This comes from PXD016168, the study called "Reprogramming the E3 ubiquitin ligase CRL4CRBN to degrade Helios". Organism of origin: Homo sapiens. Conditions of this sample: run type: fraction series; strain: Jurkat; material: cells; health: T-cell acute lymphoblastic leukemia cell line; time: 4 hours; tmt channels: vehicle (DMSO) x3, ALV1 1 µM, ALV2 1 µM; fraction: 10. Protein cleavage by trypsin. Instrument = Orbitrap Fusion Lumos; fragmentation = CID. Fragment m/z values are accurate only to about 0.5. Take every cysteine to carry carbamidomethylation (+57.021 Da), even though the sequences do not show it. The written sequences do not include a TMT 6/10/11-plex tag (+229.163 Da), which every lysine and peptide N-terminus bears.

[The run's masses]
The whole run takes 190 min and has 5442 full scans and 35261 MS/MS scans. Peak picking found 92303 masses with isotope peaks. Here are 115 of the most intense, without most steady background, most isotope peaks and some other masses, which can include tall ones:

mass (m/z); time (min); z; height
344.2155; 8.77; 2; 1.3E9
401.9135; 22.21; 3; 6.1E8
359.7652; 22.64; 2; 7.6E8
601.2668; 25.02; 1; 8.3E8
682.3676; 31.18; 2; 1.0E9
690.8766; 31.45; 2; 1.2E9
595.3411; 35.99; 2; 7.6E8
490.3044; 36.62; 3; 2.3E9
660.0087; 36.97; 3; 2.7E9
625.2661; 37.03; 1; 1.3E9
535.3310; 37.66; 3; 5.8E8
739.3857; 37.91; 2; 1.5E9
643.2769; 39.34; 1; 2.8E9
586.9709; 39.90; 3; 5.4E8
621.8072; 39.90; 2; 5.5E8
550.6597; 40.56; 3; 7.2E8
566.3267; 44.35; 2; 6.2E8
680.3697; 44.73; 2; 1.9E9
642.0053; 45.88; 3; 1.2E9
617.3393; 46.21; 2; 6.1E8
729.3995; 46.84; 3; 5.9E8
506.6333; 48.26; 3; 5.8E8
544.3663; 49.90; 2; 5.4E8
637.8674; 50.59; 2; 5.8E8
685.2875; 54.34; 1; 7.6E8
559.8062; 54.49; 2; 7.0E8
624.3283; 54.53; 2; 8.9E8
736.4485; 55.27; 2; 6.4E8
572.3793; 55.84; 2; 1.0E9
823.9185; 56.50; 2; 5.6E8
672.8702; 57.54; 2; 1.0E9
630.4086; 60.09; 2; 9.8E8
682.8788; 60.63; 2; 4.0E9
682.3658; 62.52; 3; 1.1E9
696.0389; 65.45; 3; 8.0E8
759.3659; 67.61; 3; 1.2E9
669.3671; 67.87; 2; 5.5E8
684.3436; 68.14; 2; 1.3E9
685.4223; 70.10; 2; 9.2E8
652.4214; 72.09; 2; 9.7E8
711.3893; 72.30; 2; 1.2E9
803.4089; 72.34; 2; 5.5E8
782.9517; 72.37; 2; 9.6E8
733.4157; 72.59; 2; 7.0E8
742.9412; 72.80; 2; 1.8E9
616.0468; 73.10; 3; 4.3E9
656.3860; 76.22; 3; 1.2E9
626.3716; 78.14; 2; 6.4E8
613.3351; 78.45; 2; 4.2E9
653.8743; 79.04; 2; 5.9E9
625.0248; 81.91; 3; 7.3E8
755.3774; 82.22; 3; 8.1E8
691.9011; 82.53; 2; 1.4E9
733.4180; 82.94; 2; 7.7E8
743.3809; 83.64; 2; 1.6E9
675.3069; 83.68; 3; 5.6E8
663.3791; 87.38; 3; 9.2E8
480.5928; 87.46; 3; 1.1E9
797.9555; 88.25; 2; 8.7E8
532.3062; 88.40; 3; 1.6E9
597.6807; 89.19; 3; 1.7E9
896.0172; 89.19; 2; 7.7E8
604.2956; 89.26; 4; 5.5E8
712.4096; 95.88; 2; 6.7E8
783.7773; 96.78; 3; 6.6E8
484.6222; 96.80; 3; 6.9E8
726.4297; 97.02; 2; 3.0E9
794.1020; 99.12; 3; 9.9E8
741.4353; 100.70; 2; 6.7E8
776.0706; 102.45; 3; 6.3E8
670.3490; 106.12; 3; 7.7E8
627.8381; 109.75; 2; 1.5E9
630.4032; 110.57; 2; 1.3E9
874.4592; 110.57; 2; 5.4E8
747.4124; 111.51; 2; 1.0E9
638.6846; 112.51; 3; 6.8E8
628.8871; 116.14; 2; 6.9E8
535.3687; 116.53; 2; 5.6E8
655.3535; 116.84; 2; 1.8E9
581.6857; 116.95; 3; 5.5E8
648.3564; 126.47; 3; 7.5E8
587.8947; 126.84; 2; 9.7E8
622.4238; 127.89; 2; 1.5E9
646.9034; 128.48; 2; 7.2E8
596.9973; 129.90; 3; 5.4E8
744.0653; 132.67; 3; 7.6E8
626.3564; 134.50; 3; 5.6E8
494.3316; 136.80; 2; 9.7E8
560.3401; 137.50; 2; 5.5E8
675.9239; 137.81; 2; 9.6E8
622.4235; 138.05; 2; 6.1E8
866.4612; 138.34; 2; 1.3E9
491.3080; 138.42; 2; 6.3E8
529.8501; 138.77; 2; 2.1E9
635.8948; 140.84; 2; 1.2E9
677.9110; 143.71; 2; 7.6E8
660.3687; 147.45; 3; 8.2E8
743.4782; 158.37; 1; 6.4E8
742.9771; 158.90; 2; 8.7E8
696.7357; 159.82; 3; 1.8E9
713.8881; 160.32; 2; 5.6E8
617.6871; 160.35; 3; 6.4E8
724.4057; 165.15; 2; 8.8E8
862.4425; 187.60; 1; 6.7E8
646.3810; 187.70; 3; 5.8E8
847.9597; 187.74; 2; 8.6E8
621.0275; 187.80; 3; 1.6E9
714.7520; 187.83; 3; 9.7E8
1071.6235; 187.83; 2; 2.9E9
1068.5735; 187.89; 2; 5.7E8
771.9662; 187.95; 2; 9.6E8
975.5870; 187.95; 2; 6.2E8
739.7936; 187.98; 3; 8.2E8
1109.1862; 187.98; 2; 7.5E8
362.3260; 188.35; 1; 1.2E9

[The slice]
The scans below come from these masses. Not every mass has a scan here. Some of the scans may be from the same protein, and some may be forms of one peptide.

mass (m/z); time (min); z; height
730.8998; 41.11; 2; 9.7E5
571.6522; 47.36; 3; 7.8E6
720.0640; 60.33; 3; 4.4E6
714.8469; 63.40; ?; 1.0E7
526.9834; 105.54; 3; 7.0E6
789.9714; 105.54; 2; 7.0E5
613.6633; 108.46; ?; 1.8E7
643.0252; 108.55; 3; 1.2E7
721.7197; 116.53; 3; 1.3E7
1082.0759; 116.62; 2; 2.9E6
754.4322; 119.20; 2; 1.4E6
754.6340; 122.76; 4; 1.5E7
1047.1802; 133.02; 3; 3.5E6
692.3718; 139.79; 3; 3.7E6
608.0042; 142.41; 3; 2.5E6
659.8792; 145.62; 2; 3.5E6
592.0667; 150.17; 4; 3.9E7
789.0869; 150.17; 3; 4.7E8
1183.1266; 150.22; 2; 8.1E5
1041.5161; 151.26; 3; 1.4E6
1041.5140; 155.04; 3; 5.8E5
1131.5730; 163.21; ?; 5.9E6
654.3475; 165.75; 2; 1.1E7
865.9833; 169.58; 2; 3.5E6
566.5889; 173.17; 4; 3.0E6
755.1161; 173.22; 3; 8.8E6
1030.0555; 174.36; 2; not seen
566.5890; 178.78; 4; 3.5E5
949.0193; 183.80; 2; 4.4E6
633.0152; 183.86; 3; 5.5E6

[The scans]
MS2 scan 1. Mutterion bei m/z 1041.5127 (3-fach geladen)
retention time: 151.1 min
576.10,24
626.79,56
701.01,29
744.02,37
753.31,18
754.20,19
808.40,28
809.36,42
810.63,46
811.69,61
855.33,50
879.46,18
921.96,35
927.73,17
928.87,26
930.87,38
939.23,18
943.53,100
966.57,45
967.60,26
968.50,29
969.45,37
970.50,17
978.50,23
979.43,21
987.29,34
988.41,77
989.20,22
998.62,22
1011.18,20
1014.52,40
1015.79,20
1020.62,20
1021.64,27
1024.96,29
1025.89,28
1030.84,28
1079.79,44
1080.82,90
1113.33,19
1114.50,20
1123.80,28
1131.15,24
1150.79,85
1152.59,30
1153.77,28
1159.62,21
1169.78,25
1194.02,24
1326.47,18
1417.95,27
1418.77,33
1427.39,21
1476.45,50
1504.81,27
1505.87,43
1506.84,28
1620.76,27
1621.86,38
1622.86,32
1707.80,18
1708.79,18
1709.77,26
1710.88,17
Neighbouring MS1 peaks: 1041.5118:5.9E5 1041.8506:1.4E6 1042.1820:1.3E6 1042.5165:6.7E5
Identified fragments: 808.40 is y7 | 879.46 is y8 | 966.57 is y9 | 1150.79 is y11 | 810.63 is y16^2 | 927.73 is y18^2 | 1418.77 is y27^2 | 754.20 is b5 | 968.50 is b7 | 930.87 is b16^2 | 987.29 is b17^2 | 576.10 is y11^2 or b9-H2O^2 | 967.60 is y9 iso1
Proposed peptide: GHTDNITSLTFSPDSGLIASASMDNSVR
Chance of being right: 0.90
Not ruled out: none

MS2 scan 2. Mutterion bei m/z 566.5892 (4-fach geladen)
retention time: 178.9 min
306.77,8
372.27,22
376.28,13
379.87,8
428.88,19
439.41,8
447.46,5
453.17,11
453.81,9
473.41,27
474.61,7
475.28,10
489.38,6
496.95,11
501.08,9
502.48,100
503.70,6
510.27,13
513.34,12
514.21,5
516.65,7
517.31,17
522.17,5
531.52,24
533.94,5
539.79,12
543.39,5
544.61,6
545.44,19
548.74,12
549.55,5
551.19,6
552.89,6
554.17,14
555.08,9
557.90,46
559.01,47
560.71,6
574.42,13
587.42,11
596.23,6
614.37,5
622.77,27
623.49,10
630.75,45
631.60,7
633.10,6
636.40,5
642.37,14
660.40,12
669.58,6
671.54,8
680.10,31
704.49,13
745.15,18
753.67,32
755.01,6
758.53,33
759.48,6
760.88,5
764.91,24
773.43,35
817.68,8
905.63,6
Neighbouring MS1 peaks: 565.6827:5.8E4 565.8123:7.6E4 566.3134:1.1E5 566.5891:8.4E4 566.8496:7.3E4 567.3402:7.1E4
Identified fragments: 376.28 is y1 | 587.42 is y3 | 428.88 is y5^2 | 502.48 is y6^2 | 559.01 is y7^2 | 680.10 is y9^2 | 753.67 is y10^2 | 817.68 is y11^2 | 531.52 is b3 | 758.53 is b5 | 905.63 is b6 | 510.27 is b7^2 | 574.42 is b8^2 | 704.49 is b10^2 | 473.41 is y2-NH3 | 513.34 is b3-H2O | 630.75 is b9^2 or b4 | 514.21 is b3-H2O iso1 | 759.48 is b5 iso1
Proposed peptide: TISVQFNQLFLRPNK
Chance of being right: 0.99
Not ruled out: none

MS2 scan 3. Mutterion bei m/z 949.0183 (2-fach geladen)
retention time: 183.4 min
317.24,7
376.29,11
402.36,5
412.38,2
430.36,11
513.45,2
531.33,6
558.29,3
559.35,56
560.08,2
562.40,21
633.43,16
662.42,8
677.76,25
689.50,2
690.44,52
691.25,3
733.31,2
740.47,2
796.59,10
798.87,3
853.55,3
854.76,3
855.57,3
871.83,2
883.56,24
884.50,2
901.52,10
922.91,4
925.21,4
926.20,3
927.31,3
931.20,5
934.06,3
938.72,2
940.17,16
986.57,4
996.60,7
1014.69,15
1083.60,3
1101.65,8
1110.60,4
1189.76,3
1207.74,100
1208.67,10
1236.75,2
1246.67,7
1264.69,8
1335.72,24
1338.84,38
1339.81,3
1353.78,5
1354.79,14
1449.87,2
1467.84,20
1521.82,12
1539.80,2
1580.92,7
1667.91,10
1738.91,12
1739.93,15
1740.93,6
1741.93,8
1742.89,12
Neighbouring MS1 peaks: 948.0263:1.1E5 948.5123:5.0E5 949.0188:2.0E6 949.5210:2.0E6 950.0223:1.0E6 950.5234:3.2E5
Identified fragments: 376.29 is y1 | 562.40 is y2 | 633.43 is y3 | 796.59 is y4 | 883.56 is y5 | 1110.60 is y7 | 1207.74 is y8 | 1338.84 is y9 | 1467.84 is y10 | 1580.92 is y11 | 317.24 is b1 | 430.36 is b2 | 559.35 is b3 | 690.44 is b4 | 901.52 is b6 | 1014.69 is b7 | 1101.65 is b8 | 1264.69 is b9 | 1335.72 is b10 | 1521.82 is b11 | 1189.76 is y8-H2O | 1449.87 is y10-H2O | 412.38 is b2-H2O | 1083.60 is b8-H2O | 1246.67 is b9-H2O | 402.36 is a2 | 531.33 is a3 | 662.42 is a4 | 986.57 is a7 | 1236.75 is a9 | 940.17 is p-H2O^2 | 691.25 is b4 iso1 | 1208.67 is y8 iso1 | 1339.81 is y9 iso1
Proposed peptide: SIEMPNISYAWK
Chance of being right: 0.99
Not ruled out: none

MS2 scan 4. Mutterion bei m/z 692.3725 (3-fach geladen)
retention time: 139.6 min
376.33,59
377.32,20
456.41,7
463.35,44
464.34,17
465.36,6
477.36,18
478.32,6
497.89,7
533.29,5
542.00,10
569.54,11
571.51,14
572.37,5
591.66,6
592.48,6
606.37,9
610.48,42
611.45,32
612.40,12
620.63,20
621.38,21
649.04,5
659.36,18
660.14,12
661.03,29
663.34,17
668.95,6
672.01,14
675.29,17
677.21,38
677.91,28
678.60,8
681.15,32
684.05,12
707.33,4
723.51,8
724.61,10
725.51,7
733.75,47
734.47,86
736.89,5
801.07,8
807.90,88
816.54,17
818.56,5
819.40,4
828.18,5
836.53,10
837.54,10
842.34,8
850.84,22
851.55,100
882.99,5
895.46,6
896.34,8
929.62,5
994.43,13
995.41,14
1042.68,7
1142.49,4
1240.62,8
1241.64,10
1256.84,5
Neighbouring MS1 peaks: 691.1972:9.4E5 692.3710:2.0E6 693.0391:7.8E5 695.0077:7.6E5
Identified fragments: 376.33 is y1 | 463.35 is y2 | 610.48 is y3 | 723.51 is y4 | 836.53 is y5 | 816.54 is y12^2 | 620.63 is b9^2 | 677.21 is b10^2 | 733.75 is b11^2 | 850.84 is b13^2 | 818.56 is y5-H2O | 724.61 is b11-H2O^2 | 377.32 is y1 iso1 | 464.34 is y2 iso1
Proposed peptide: TITM[+15.9949]ETSDDLLFSK
Chance of being right: 0.90
Not ruled out: none

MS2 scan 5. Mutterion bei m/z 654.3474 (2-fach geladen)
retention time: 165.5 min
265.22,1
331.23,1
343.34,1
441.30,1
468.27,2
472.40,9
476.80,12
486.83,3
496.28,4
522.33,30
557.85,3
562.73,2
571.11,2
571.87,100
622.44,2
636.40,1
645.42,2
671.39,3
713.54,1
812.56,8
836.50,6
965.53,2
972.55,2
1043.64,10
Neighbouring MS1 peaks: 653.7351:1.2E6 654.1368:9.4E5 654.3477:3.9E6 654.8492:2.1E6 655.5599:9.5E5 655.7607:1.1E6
Identified fragments: 265.22 is y2 | 496.28 is y4 | 836.50 is y8 | 343.34 is b1 | 472.40 is b2 | 713.54 is b5 | 812.56 is b6 | 972.55 is b7 | 1043.64 is b8 | 645.42 is p-H2O^2
Proposed peptide: LEPGSVCAVF
Chance of being right: 0.99
Not ruled out: none

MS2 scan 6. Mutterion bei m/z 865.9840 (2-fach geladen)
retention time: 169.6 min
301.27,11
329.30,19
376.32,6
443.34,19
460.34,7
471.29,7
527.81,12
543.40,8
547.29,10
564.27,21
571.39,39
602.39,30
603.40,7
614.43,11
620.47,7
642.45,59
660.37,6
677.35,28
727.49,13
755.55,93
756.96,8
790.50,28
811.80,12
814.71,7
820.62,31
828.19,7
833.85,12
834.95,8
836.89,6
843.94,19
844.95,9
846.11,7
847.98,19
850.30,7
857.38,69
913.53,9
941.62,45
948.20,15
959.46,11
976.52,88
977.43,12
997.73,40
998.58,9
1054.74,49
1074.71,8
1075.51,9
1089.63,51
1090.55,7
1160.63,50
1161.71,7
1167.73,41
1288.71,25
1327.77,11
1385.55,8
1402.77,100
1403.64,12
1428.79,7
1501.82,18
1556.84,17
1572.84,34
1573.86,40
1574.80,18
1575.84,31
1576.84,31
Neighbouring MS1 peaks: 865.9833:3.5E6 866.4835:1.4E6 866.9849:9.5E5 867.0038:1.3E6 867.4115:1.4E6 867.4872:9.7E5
Identified fragments: 564.27 is y5 | 677.35 is y6 | 790.50 is y7 | 976.52 is y8 | 1089.63 is y9 | 1160.63 is y10 | 1288.71 is y11 | 1402.77 is y12 | 329.30 is b1 | 443.34 is b2 | 571.39 is b3 | 642.45 is b4 | 755.55 is b5 | 941.62 is b6 | 1054.74 is b7 | 1167.73 is b8 | 1327.77 is b9 | 1428.79 is b10 | 1556.84 is b12 | 547.29 is y5-NH3 | 660.37 is y6-NH3 | 959.46 is y8-NH3 | 301.27 is a1 | 543.40 is a3 | 614.43 is a4 | 727.49 is a5 | 857.38 is p-H2O^2 | 977.43 is y8 iso1 | 1090.55 is y9 iso1 | 1161.71 is y10 iso1 | 1403.64 is y12 iso1
Proposed peptide: VNQAIWLLCTGAR
Chance of being right: 0.99
Not ruled out: none

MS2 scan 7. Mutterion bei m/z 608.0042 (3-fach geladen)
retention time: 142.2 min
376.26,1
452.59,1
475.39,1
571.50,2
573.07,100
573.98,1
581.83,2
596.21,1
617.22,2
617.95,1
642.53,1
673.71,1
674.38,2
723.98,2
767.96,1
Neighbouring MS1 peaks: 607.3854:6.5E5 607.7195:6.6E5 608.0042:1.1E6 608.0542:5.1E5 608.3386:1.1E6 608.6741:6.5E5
Identified fragments: 674.38 is b4-H2O | 581.83 is b9-H2O^2
Proposed peptide: DYALNTDSAAGLLIR
Chance of being right: 0.60
Not ruled out: none

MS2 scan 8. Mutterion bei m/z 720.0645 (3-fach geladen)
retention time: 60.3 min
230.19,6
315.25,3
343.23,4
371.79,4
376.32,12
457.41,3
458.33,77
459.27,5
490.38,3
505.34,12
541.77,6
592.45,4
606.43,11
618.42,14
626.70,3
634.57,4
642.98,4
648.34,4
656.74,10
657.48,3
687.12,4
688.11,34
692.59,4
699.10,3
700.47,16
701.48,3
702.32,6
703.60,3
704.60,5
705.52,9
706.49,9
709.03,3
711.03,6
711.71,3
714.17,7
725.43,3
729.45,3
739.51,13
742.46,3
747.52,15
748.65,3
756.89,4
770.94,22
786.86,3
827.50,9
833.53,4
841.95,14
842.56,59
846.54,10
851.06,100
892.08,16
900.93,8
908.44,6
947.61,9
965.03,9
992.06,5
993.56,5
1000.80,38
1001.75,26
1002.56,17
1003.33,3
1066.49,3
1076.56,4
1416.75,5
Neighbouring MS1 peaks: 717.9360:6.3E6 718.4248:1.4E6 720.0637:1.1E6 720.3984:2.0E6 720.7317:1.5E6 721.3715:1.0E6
Identified fragments: 376.32 is y1 | 505.34 is y2 | 618.42 is y3 | 747.52 is y4 | 846.54 is y5 | 947.61 is y6 | 1076.56 is y7 | 1416.75 is y11 | 709.03 is y11^2 | 851.06 is y13^2 | 908.44 is y14^2 | 343.23 is b1 | 458.33 is b2 | 742.46 is b4 | 371.79 is b4^2 | 541.77 is b8^2 | 606.43 is b9^2 | 656.74 is b10^2 | 706.49 is b11^2 | 770.94 is b12^2 | 827.50 is b13^2 | 892.08 is b14^2 | 729.45 is y4-H2O | 841.95 is y13-H2O^2 | 725.43 is b4-NH3 | 315.25 is a1 | 459.27 is b2 iso1 | 748.65 is y4 iso1
Proposed peptide: LDQRPGGEETVEIEK
Chance of being right: 0.99
Not ruled out: none

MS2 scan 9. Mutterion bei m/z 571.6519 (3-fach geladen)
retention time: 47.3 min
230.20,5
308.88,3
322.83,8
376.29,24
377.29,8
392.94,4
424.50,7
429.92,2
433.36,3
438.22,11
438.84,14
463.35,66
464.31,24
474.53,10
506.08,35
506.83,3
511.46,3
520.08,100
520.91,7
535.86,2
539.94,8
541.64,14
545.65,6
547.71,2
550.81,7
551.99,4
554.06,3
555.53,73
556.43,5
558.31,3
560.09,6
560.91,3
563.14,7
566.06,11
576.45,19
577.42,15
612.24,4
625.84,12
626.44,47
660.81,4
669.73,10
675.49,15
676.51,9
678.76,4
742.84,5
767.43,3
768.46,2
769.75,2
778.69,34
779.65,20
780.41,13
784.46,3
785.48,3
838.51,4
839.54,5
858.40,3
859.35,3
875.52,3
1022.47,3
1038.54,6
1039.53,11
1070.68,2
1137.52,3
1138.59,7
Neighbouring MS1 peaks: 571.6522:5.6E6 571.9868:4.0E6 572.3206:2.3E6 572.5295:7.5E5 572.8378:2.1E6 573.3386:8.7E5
Identified fragments: 376.29 is y1 | 463.35 is y2 | 576.45 is y3 | 675.49 is y4 | 838.51 is y5 | 322.83 is b3^2 | 875.52 is b5 | 438.22 is b5^2 | 1038.54 is b6 | 520.08 is b6^2 | 1137.52 is b7 | 625.84 is b8^2 | 669.73 is b9^2 | 566.06 is p-H2O^3 | 377.29 is y1 iso1 | 464.31 is y2 iso1
Proposed peptide: REEACYVLSK
Chance of being right: 0.99
Not ruled out: none

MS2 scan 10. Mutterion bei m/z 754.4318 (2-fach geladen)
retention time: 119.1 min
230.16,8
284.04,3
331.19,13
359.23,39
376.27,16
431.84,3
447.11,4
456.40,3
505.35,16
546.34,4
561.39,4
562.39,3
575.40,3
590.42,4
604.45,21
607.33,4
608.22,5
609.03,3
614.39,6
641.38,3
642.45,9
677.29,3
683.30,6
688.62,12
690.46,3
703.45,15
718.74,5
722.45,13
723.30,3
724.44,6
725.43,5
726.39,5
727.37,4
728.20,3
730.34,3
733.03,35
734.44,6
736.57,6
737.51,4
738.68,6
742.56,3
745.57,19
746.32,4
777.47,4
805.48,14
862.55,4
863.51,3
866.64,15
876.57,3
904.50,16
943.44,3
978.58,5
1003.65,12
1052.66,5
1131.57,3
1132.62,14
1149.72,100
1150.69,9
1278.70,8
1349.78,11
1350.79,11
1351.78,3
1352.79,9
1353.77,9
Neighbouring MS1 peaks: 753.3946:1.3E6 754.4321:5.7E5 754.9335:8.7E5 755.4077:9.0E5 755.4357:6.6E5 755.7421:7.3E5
Identified fragments: 376.27 is y1 | 505.35 is y2 | 604.45 is y3 | 703.45 is y4 | 866.64 is y5 | 1052.66 is y6 | 1149.72 is y7 | 575.40 is y7^2 | 359.23 is b1 | 456.40 is b2 | 642.45 is b3 | 805.48 is b4 | 904.50 is b5 | 1003.65 is b6 | 1132.62 is b7 | 331.19 is a1 | 614.39 is a3 | 777.47 is a4 | 876.57 is a5 | 745.57 is p-H2O^2 | 1150.69 is y7 iso1
Proposed peptide: EPWYVVEK
Chance of being right: 0.99
Not ruled out: none

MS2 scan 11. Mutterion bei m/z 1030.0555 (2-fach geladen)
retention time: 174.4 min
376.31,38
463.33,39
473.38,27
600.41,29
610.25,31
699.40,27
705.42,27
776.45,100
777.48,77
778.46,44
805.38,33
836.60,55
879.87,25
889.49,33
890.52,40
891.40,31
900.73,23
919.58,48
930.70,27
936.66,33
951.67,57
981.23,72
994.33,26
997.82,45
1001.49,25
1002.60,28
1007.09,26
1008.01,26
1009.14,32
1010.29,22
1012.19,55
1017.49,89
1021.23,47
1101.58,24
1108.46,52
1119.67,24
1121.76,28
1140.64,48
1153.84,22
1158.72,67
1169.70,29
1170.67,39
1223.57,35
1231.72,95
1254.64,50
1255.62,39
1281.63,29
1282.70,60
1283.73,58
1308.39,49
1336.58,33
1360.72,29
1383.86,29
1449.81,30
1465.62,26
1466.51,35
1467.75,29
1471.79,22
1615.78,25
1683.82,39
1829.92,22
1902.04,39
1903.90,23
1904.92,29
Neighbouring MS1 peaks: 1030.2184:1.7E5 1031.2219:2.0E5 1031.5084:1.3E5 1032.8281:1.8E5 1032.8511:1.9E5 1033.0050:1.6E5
Against scan 4, this peptide measures about 16.00 Da lighter. Shared peaks include scan 4's y1, y2, y3 and y5.
Identified fragments: 376.31 is y1 | 463.33 is y2 | 610.25 is y3 | 836.60 is y5 | 951.67 is y6 | 1254.64 is y9 | 1383.86 is y10 | 1615.78 is y12 | 805.38 is b5 | 1108.46 is b8 | 1223.57 is b9 | 1336.58 is b10 | 1449.81 is b11 | 1683.82 is b13 | 705.42 is y4-H2O | 1021.23 is p-H2O^2 | 1255.62 is y9 iso1
Proposed peptide: TITMETSDDLLFSK
Chance of being right: 0.99
Not ruled out: none

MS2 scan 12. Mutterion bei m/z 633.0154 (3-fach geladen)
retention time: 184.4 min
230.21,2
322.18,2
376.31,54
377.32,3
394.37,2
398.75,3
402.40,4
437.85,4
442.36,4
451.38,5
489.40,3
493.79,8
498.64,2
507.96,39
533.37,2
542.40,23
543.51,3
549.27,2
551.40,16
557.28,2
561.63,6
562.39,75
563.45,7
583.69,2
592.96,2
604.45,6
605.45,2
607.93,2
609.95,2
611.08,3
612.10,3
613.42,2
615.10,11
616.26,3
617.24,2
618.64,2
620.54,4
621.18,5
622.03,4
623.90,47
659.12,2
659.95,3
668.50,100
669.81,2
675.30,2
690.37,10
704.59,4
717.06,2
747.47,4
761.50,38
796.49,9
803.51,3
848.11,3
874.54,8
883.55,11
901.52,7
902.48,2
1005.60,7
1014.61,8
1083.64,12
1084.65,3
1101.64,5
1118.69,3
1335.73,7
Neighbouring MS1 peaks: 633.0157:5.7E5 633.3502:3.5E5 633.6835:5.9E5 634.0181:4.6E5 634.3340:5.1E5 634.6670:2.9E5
The same neutral mass as scan 3, at another charge. Shared peaks include that scan's b6, b7, b8, b10, y1, y2, y4 and y5.
Identified fragments: 376.31 is y1 | 562.39 is y2 | 796.49 is y4 | 398.75 is y4^2 | 883.55 is y5 | 604.45 is y8^2 | 669.81 is y9^2 | 690.37 is b4 | 901.52 is b6 | 451.38 is b6^2 | 1014.61 is b7 | 507.96 is b7^2 | 1101.64 is b8 | 551.40 is b8^2 | 1335.73 is b10 | 668.50 is b10^2 | 761.50 is b11^2 | 1083.64 is b8-H2O | 542.40 is b8-H2O^2 | 623.90 is b9-H2O^2 | 402.40 is a2 | 377.32 is y1 iso1 | 563.45 is y2 iso1 | 902.48 is b6 iso1 | 1084.65 is b8-H2O iso1
Proposed peptide: SIEMPNISYAWK
Chance of being right: 0.99
Not ruled out: none

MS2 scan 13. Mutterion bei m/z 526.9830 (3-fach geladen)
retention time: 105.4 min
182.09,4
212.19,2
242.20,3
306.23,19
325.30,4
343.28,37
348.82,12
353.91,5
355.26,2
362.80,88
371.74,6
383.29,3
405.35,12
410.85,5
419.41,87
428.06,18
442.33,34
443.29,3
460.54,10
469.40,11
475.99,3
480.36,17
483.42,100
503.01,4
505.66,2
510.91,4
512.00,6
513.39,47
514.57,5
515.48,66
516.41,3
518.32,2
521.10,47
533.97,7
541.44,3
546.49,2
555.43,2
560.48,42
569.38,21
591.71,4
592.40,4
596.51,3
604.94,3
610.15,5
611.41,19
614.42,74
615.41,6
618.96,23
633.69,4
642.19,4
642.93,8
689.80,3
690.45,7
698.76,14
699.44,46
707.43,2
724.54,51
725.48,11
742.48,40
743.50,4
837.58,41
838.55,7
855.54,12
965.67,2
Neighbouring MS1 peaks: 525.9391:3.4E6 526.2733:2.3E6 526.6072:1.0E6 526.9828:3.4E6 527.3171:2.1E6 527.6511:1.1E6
Identified fragments: 442.33 is y4 | 513.39 is y5 | 614.42 is y6 | 742.48 is y7 | 371.74 is y7^2 | 855.54 is y8 | 428.06 is y8^2 | 480.36 is b2 | 611.41 is b3 | 306.23 is b3^2 | 724.54 is b4 | 362.80 is b4^2 | 837.58 is b5 | 965.67 is b6 | 483.42 is b6^2 | 533.97 is b7^2 | 569.38 is b8^2 | 325.30 is y3-H2O | 560.48 is b8-H2O^2 | 343.28 is y3 or b1 | 419.41 is b5^2 or y8-H2O^2 | 618.96 is b9^2 or y11^2 | 521.10 is p-H2O^3 | 443.29 is y4 iso1 | 514.57 is y5 iso1 | 615.41 is y6 iso1 | 725.48 is b4 iso1 | 743.50 is y7 iso1
Proposed peptide: LHMLLQTAVPAR
Chance of being right: 0.99
Not ruled out: none

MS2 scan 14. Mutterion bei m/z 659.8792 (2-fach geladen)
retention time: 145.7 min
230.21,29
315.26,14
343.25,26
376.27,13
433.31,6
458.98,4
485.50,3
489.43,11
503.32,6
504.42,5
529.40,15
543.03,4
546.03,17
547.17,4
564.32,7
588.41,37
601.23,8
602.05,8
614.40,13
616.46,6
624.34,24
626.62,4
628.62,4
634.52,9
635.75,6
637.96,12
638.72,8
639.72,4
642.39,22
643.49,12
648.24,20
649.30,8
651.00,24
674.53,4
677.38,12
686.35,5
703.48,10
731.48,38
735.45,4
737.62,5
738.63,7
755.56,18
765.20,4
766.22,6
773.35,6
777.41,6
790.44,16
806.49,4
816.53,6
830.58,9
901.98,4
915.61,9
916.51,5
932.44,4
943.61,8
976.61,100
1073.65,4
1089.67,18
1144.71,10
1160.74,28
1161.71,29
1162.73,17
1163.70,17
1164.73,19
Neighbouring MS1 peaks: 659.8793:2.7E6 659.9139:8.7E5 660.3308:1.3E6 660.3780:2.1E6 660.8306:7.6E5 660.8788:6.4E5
Compared with scan 6, the neutral mass is about 412.21 Da lighter. Shared peaks include that scan's y5, y6, y7 and y8. Moved by the same mass: scan 6's b5 to 343.25 (b1 here), b6 to 529.40 (b2 here), b7 to 642.39 (b3 here), b8 to 755.56 (b4 here), b9 to 915.61 (b5 here).
Identified fragments: 564.32 is y5 | 677.38 is y6 | 790.44 is y7 | 976.61 is y8 | 343.25 is b1 | 529.40 is b2 | 642.39 is b3 | 755.56 is b4 | 915.61 is b5 | 1073.65 is b7 | 1144.71 is b8 | 773.35 is y7-NH3 | 737.62 is b4-H2O | 315.26 is a1 | 614.40 is a3 | 651.00 is p-H2O^2 | 643.49 is b3 iso1 | 916.51 is b5 iso1
Proposed peptide: IWLLCTGAR
Chance of being right: 0.99
Not ruled out: none

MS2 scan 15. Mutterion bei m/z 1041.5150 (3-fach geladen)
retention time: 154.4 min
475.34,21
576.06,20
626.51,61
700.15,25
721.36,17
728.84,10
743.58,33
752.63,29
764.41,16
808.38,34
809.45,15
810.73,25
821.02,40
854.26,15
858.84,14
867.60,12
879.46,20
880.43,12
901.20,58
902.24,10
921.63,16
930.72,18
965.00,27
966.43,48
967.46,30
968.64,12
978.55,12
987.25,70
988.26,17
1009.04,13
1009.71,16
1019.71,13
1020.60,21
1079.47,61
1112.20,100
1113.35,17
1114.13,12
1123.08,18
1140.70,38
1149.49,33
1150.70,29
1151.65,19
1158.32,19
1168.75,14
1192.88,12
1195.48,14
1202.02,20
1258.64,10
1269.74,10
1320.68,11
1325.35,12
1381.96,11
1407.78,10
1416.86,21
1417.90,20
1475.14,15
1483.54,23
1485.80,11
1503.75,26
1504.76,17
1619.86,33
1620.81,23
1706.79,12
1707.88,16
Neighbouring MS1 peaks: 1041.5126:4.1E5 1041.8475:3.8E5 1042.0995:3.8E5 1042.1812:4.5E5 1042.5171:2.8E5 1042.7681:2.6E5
Same precursor as scan 1, but 3 min later. The peaks in common include scan 1's b16^2, b17^2, y7, y8, y9 and y16^2.
Identified fragments: 475.34 is y4 | 721.36 is y6 | 808.38 is y7 | 879.46 is y8 | 966.43 is y9 | 1320.68 is y13 | 1407.78 is y14 | 1619.86 is y16 | 810.73 is y16^2 | 1706.79 is y17 | 854.26 is y17^2 | 867.60 is b6 | 1168.75 is b9 | 1269.74 is b10 | 1416.86 is b11 | 1503.75 is b12 | 752.63 is b12^2 | 858.84 is b14^2 | 930.72 is b16^2 | 987.25 is b17^2 | 1079.47 is b19^2 | 1158.32 is b21^2 | 1202.02 is b22^2 | 1381.96 is b25^2 | 1475.14 is b27^2 | 1020.60 is y10-NH3 | 1485.80 is b12-H2O | 921.63 is b16-H2O^2 | 1192.88 is b22-H2O^2 | 1140.70 is a9 | 576.06 is y11^2 or b9-H2O^2 | 809.45 is y7 iso1 | 880.43 is y8 iso1 | 967.46 is y9 iso1 | 1417.90 is b11 iso1 | 1504.76 is b12 iso1 | 1620.81 is y16 iso1 | 1707.88 is y17 iso1
Proposed peptide: GHTDNITSLTFSPDSGLIASASMDNSVR
Chance of being right: 0.99
Not ruled out: none

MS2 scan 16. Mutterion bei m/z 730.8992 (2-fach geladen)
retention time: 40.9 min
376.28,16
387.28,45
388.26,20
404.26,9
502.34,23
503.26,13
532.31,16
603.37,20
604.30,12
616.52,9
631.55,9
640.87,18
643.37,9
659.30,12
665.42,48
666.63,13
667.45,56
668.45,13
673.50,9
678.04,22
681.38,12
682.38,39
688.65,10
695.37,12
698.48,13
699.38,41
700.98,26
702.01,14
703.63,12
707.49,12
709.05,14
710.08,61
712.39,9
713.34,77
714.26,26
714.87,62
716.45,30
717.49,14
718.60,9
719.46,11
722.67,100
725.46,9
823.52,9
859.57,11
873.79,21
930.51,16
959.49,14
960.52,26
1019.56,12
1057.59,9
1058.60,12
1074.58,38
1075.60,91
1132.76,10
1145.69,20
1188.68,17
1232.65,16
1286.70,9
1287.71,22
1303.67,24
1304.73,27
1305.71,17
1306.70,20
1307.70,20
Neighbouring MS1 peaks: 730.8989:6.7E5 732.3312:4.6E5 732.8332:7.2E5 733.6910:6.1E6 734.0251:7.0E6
Identified fragments: 387.28 is y3 | 502.34 is y4 | 1057.59 is y9 | 404.26 is b2 | 532.31 is b3 | 603.37 is b4 | 716.45 is b5 | 959.49 is b7 | 1074.58 is b8 | 1286.70 is b10 | 698.48 is b5-H2O | 699.38 is b5-NH3 | 376.28 is a2 | 717.49 is b5 iso1
Proposed peptide: SSQALNEDIVR
Chance of being right: 0.99
Not ruled out: none

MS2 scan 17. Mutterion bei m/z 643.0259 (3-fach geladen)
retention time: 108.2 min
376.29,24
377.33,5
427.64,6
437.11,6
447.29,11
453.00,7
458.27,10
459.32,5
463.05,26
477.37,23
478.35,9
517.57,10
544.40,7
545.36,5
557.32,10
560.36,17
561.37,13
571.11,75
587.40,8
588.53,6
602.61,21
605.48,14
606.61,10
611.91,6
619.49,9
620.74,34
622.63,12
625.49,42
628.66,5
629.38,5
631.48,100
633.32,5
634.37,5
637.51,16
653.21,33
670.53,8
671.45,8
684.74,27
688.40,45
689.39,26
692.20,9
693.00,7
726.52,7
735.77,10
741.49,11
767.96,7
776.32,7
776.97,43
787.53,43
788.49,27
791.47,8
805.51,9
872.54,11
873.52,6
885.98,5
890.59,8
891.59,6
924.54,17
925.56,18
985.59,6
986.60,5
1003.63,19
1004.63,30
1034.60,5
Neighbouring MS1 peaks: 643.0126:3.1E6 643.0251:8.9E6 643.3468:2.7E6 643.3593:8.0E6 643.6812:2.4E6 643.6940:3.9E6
Identified fragments: 447.29 is y4 | 560.36 is y5 | 688.40 is y6 | 787.53 is y7 | 924.54 is y8 | 463.05 is y8^2 | 735.77 is y13^2 | 458.27 is b2 | 890.59 is b6 | 1003.63 is b7 | 571.11 is b8^2 | 620.74 is b9^2 | 684.74 is b10^2 | 872.54 is b6-H2O | 985.59 is b7-H2O | 689.39 is y6 iso1 | 788.49 is y7 iso1 | 873.52 is b6-H2O iso1
Proposed peptide: VEPFTSLHVQLQSGR
Chance of being right: 0.99
Not ruled out: none

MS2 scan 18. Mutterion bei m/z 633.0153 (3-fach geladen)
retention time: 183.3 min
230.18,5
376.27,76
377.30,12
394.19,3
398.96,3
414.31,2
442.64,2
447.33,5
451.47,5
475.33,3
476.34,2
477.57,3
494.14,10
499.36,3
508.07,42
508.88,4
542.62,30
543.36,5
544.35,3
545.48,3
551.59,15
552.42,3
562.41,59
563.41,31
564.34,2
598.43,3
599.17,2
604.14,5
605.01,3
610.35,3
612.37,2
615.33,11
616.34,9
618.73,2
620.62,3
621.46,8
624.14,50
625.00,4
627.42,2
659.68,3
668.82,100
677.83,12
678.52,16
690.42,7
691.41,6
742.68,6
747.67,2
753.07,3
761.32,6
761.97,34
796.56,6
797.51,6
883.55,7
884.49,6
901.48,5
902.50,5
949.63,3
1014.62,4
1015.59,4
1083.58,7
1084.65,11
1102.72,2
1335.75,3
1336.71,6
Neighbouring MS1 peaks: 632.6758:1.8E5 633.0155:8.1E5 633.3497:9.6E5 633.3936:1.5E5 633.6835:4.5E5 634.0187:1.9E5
The same precursor as scan 12. The peaks in common include that scan's b7^2, b8^2, b10, b10^2, y1, y2, y4 and y5.
Identified fragments: 376.27 is y1 | 562.41 is y2 | 796.56 is y4 | 883.55 is y5 | 690.42 is b4 | 901.48 is b6 | 451.47 is b6^2 | 1014.62 is b7 | 508.07 is b7^2 | 551.59 is b8^2 | 1335.75 is b10 | 668.82 is b10^2 | 615.33 is y3-H2O | 1083.58 is b8-H2O | 1084.65 is b8-NH3 | 542.62 is b8-H2O^2 | 624.14 is b9-H2O^2 | 377.30 is y1 iso1
Proposed peptide: SIEMPNISYAWK
Chance of being right: 0.99
Not ruled out: none

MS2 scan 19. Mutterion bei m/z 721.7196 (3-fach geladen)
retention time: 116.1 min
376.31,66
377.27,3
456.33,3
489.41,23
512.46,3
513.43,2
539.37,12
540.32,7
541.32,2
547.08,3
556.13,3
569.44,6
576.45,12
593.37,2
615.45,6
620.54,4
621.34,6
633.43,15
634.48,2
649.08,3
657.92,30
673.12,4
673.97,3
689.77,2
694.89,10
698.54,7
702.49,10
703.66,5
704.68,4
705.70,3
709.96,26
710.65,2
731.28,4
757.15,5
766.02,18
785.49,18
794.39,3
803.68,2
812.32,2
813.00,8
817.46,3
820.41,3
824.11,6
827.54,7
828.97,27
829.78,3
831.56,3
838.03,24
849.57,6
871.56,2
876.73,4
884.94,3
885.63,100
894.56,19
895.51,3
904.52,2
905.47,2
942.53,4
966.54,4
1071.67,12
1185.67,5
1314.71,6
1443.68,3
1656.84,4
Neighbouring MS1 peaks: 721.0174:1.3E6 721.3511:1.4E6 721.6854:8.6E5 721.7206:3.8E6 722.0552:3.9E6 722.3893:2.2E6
Identified fragments: 376.31 is y1 | 489.41 is y2 | 576.45 is y3 | 633.43 is y4 | 849.57 is y6 | 547.08 is y8^2 | 456.33 is b2 | 569.44 is b3 | 698.54 is b4 | 827.54 is b5 | 942.53 is b6 | 1071.67 is b7 | 1185.67 is b8 | 593.37 is b8^2 | 1314.71 is b9 | 657.92 is b9^2 | 1443.68 is b10 | 766.02 is b11^2 | 794.39 is b12^2 | 838.03 is b13^2 | 894.56 is b14^2 | 615.45 is y4-H2O | 702.49 is y5-H2O | 831.56 is y6-H2O | 785.49 is b12-H2O^2 | 1656.84 is b13-H2O | 828.97 is b13-H2O^2 | 885.63 is b14-H2O^2 | 377.27 is y1 iso1 | 634.48 is y4 iso1 | 703.66 is y5-H2O iso1
Proposed peptide: LLLEEDENEESGSIK
Chance of being right: 0.99
Not ruled out: none

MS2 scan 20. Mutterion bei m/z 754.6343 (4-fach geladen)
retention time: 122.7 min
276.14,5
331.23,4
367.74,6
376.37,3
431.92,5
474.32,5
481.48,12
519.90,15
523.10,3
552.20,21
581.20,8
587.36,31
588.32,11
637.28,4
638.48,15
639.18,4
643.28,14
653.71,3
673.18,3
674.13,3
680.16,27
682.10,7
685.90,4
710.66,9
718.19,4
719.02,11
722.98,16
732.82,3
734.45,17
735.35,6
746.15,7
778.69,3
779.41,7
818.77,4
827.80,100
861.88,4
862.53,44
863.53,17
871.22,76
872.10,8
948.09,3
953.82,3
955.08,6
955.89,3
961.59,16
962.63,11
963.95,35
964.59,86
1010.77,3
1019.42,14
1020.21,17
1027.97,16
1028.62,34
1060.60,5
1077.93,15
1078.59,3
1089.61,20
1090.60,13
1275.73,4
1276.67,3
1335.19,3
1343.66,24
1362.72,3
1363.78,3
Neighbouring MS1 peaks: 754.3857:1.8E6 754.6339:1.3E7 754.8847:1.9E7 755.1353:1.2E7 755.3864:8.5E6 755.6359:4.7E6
Identified fragments: 331.23 is y2 | 710.66 is y13^2 | 519.90 is y14^3 | 827.80 is y15^2 | 552.20 is y15^3 | 871.22 is y16^2 | 963.95 is y17^2 | 643.28 is y17^3 | 1077.93 is y19^2 | 719.02 is y19^3 | 474.32 is b2 | 587.36 is b3 | 734.45 is b4 | 862.53 is b5 | 961.59 is b6 | 481.48 is b6^2 | 1089.61 is b7 | 1275.73 is b8 | 638.48 is b8^2 | 1362.72 is b9 | 955.08 is y17-H2O^2 | 1027.97 is y18^2 or b15^2 | 588.32 is b3 iso1 | 735.35 is b4 iso1 | 863.53 is b5 iso1 | 1090.60 is b7 iso1 | 1363.78 is b9 iso1
Proposed peptide: DEIFQVQWSPHNETILASSGTDRR
Chance of being right: 0.99
Not ruled out: none

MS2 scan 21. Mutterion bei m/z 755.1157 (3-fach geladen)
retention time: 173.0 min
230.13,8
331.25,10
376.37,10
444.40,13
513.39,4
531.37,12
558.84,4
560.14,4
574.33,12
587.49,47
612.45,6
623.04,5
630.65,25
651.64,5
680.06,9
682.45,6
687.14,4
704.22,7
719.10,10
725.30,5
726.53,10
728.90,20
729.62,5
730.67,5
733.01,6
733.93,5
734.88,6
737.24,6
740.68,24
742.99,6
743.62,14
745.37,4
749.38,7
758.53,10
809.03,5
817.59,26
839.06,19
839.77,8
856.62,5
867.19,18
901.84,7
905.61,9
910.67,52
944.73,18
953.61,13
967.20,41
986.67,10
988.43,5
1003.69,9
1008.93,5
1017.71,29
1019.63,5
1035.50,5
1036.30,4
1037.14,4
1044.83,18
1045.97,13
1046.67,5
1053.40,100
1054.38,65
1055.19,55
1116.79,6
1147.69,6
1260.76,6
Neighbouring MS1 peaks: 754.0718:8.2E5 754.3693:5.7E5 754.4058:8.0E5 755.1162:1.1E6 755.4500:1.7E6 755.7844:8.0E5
Same neutral mass as scan 2, at another charge, but 6 min earlier. Recurring here: that scan's b3, b5, b6, b8^2, y1, y3, y9^2 and y11^2.
Identified fragments: 376.37 is y1 | 587.49 is y3 | 743.62 is y4 | 856.62 is y5 | 1003.69 is y6 | 1116.79 is y7 | 623.04 is y8^2 | 680.06 is y9^2 | 817.59 is y11^2 | 867.19 is y12^2 | 910.67 is y13^2 | 967.20 is y14^2 | 331.25 is b1 | 444.40 is b2 | 531.37 is b3 | 758.53 is b5 | 905.61 is b6 | 1019.63 is b7 | 1147.69 is b8 | 574.33 is b8^2 | 1260.76 is b9 | 839.06 is b12^2 | 944.73 is b14^2 | 726.53 is y4-NH3 | 986.67 is y6-NH3 | 513.39 is b3-H2O | 612.45 is b4-H2O | 740.68 is b5-H2O | 630.65 is b4 or b9^2 | 749.38 is p-H2O^3
Proposed peptide: TISVQFNQLFLRPNK
Chance of being right: 0.99
Not ruled out: none

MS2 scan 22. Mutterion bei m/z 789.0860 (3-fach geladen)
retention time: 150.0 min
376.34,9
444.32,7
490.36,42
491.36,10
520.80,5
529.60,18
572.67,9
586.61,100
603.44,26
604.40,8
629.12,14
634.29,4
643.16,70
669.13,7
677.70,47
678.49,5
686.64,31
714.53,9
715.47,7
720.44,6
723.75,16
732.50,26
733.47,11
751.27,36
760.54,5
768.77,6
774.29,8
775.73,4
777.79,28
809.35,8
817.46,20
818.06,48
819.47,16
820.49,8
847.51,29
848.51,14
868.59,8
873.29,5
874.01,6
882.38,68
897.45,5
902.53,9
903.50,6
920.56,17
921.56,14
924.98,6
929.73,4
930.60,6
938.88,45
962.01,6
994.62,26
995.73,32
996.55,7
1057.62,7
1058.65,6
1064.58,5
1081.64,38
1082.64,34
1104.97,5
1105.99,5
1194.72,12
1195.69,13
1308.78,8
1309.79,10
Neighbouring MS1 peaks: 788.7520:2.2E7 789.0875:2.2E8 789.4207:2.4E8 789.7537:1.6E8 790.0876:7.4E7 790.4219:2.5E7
Identified fragments: 376.34 is y1 | 490.36 is y2 | 603.44 is y3 | 732.50 is y4 | 847.51 is y5 | 994.62 is y6 | 1081.64 is y7 | 1194.72 is y8 | 1308.78 is y9 | 723.75 is y10^2 | 774.29 is y11^2 | 444.32 is b2 | 720.44 is b4 | 819.47 is b5 | 920.56 is b6 | 1057.62 is b7 | 529.60 is b7^2 | 586.61 is b8^2 | 643.16 is b9^2 | 686.64 is b10^2 | 817.46 is b12^2 | 882.38 is b13^2 | 938.88 is b14^2 | 995.73 is b15^2 | 1064.58 is y7-NH3 | 902.53 is b6-H2O | 714.53 is y4-H2O or y10-H2O^2 | 491.36 is y2 iso1 | 604.40 is y3 iso1 | 733.47 is y4 iso1 | 820.49 is b5 iso1 | 848.51 is y5 iso1 | 903.50 is b6-H2O iso1 | 1058.65 is b7 iso1
Proposed peptide: VDEFVTHNLSFDEINK
Chance of being right: 0.99
Not ruled out: none

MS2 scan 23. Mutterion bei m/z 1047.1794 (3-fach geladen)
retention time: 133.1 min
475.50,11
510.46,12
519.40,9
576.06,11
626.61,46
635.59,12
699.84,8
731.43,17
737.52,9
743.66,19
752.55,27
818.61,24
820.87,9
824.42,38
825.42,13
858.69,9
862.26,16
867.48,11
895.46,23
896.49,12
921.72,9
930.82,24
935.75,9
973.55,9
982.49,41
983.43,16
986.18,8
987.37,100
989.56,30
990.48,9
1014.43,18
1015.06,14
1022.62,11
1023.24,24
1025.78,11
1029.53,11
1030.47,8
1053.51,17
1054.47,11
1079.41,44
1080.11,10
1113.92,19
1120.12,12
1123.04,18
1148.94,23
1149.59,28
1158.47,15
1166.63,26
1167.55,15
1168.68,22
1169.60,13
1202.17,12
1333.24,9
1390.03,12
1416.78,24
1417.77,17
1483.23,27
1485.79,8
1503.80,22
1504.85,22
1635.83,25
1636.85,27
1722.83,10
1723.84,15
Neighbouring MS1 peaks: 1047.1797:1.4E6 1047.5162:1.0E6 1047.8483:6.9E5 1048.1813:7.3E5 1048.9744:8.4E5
Compared with scan 15, the neutral mass is about 16.99 Da heavier. Recurring here: that scan's b17^2, b19^2 and b22^2. Moved by the same mass, divided by the ion's charge: that scan's b27^2 to 1483.23.
Identified fragments: 824.42 is y7 | 895.46 is y8 | 982.49 is y9 | 1053.51 is y10 | 1166.63 is y11 | 1635.83 is y16 | 818.61 is y16^2 | 1722.83 is y17 | 862.26 is y17^2 | 935.75 is y18^2 | 986.18 is y19^2 | 987.37 is b17^2 | 1079.41 is b19^2 | 1123.04 is b20^2 | 1202.17 is b22^2 | 1333.24 is b24^2 | 1483.23 is b27^2 | 1149.59 is y11-NH3 or b21-H2O^2 | 825.42 is y7 iso1 | 896.49 is y8 iso1 | 983.43 is y9 iso1 | 1054.47 is y10 iso1 | 1167.55 is y11 iso1 | 1636.85 is y16 iso1
Proposed peptide: GHTDN[+0.9840]ITSLTFSPDSGLIASASM[+15.9949]DNSVR
Chance of being right: 0.50
Not ruled out: GHTDNITSLTFSPDSGLIASASM[+15.9949]DNSVR selected as M+1 0.40
Either deamidation, or the instrument picked a heavier isotope.

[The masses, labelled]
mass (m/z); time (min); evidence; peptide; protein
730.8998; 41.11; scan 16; SSQALNEDIVR; KIF7
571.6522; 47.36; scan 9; REEACYVLSK; NBEAL2
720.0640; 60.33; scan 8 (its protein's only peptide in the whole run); LDQRPGGEETVEIEK; DYNC2I1 (rests on one peptide)
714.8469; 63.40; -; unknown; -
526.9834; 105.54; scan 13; LHMLLQTAVPAR; NBEAL2
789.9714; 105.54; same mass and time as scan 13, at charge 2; LHMLLQTAVPAR; NBEAL2
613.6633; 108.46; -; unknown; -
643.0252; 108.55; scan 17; VEPFTSLHVQLQSGR; NBEAL2
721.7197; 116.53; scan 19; LLLEEDENEESGSIK; DNAJC13
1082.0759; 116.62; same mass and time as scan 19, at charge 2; LLLEEDENEESGSIK; DNAJC13
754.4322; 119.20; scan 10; EPWYVVEK; TRMU
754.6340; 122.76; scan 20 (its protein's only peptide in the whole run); DEIFQVQWSPHNETILASSGTDRR; RBBP4 (rests on one peptide)
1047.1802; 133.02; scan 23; GHTDN[+0.9840]ITSLTFSPDSGLIASASM[+15.9949]DNSVR (uncertain); TAF5L
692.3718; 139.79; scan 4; TITM[+15.9949]ETSDDLLFSK; DNAJC13
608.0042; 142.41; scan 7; DYALNTDSAAGLLIR (uncertain); RALGAPB, if the peptide is right
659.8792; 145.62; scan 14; IWLLCTGAR; RPS5
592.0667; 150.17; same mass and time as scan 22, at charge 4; VDEFVTHNLSFDEINK; ADH5
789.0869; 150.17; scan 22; VDEFVTHNLSFDEINK; ADH5
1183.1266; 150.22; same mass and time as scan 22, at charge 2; VDEFVTHNLSFDEINK; ADH5
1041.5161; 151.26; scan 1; GHTDNITSLTFSPDSGLIASASMDNSVR; TAF5L
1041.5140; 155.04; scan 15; GHTDNITSLTFSPDSGLIASASMDNSVR; TAF5L
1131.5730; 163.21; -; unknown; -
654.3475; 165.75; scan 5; LEPGSVCAVF; ADH5
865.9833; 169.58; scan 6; VNQAIWLLCTGAR; RPS5
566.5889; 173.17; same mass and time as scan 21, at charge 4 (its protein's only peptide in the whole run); TISVQFNQLFLRPNK; INTS8 (rests on one peptide)
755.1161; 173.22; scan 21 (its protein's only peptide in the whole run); TISVQFNQLFLRPNK; INTS8 (rests on one peptide)
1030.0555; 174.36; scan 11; TITMETSDDLLFSK; DNAJC13
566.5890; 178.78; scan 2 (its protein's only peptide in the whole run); TISVQFNQLFLRPNK; INTS8 (rests on one peptide)
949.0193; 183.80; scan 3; SIEMPNISYAWK; DDX21
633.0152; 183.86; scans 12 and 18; SIEMPNISYAWK; DDX21

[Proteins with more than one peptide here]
- Scans 4, 11 and 19: 2 peptides of DnaJ homolog subfamily C member 13 (DNAJC13, O75165). These scans cover residues 834-848 and 1401-1414 of its 2243 residues.
- Scans 5 and 22: 2 peptides of Alcohol dehydrogenase class-3 (ADH5, P11766). These scans cover residues 189-198 and 342-357 of its 374 residues.
- Scans 6 and 14: 2 peptides of Small ribosomal subunit protein uS7 (RPS5, P46782). These scans cover residues 147-159 of its 204 residues.
- Scans 9, 13 and 17: 3 peptides of Neurobeachin-like protein 2 (NBEAL2, Q6ZNJ1). These scans cover residues 1603-1624 and 2173-2187 of its 2754 residues.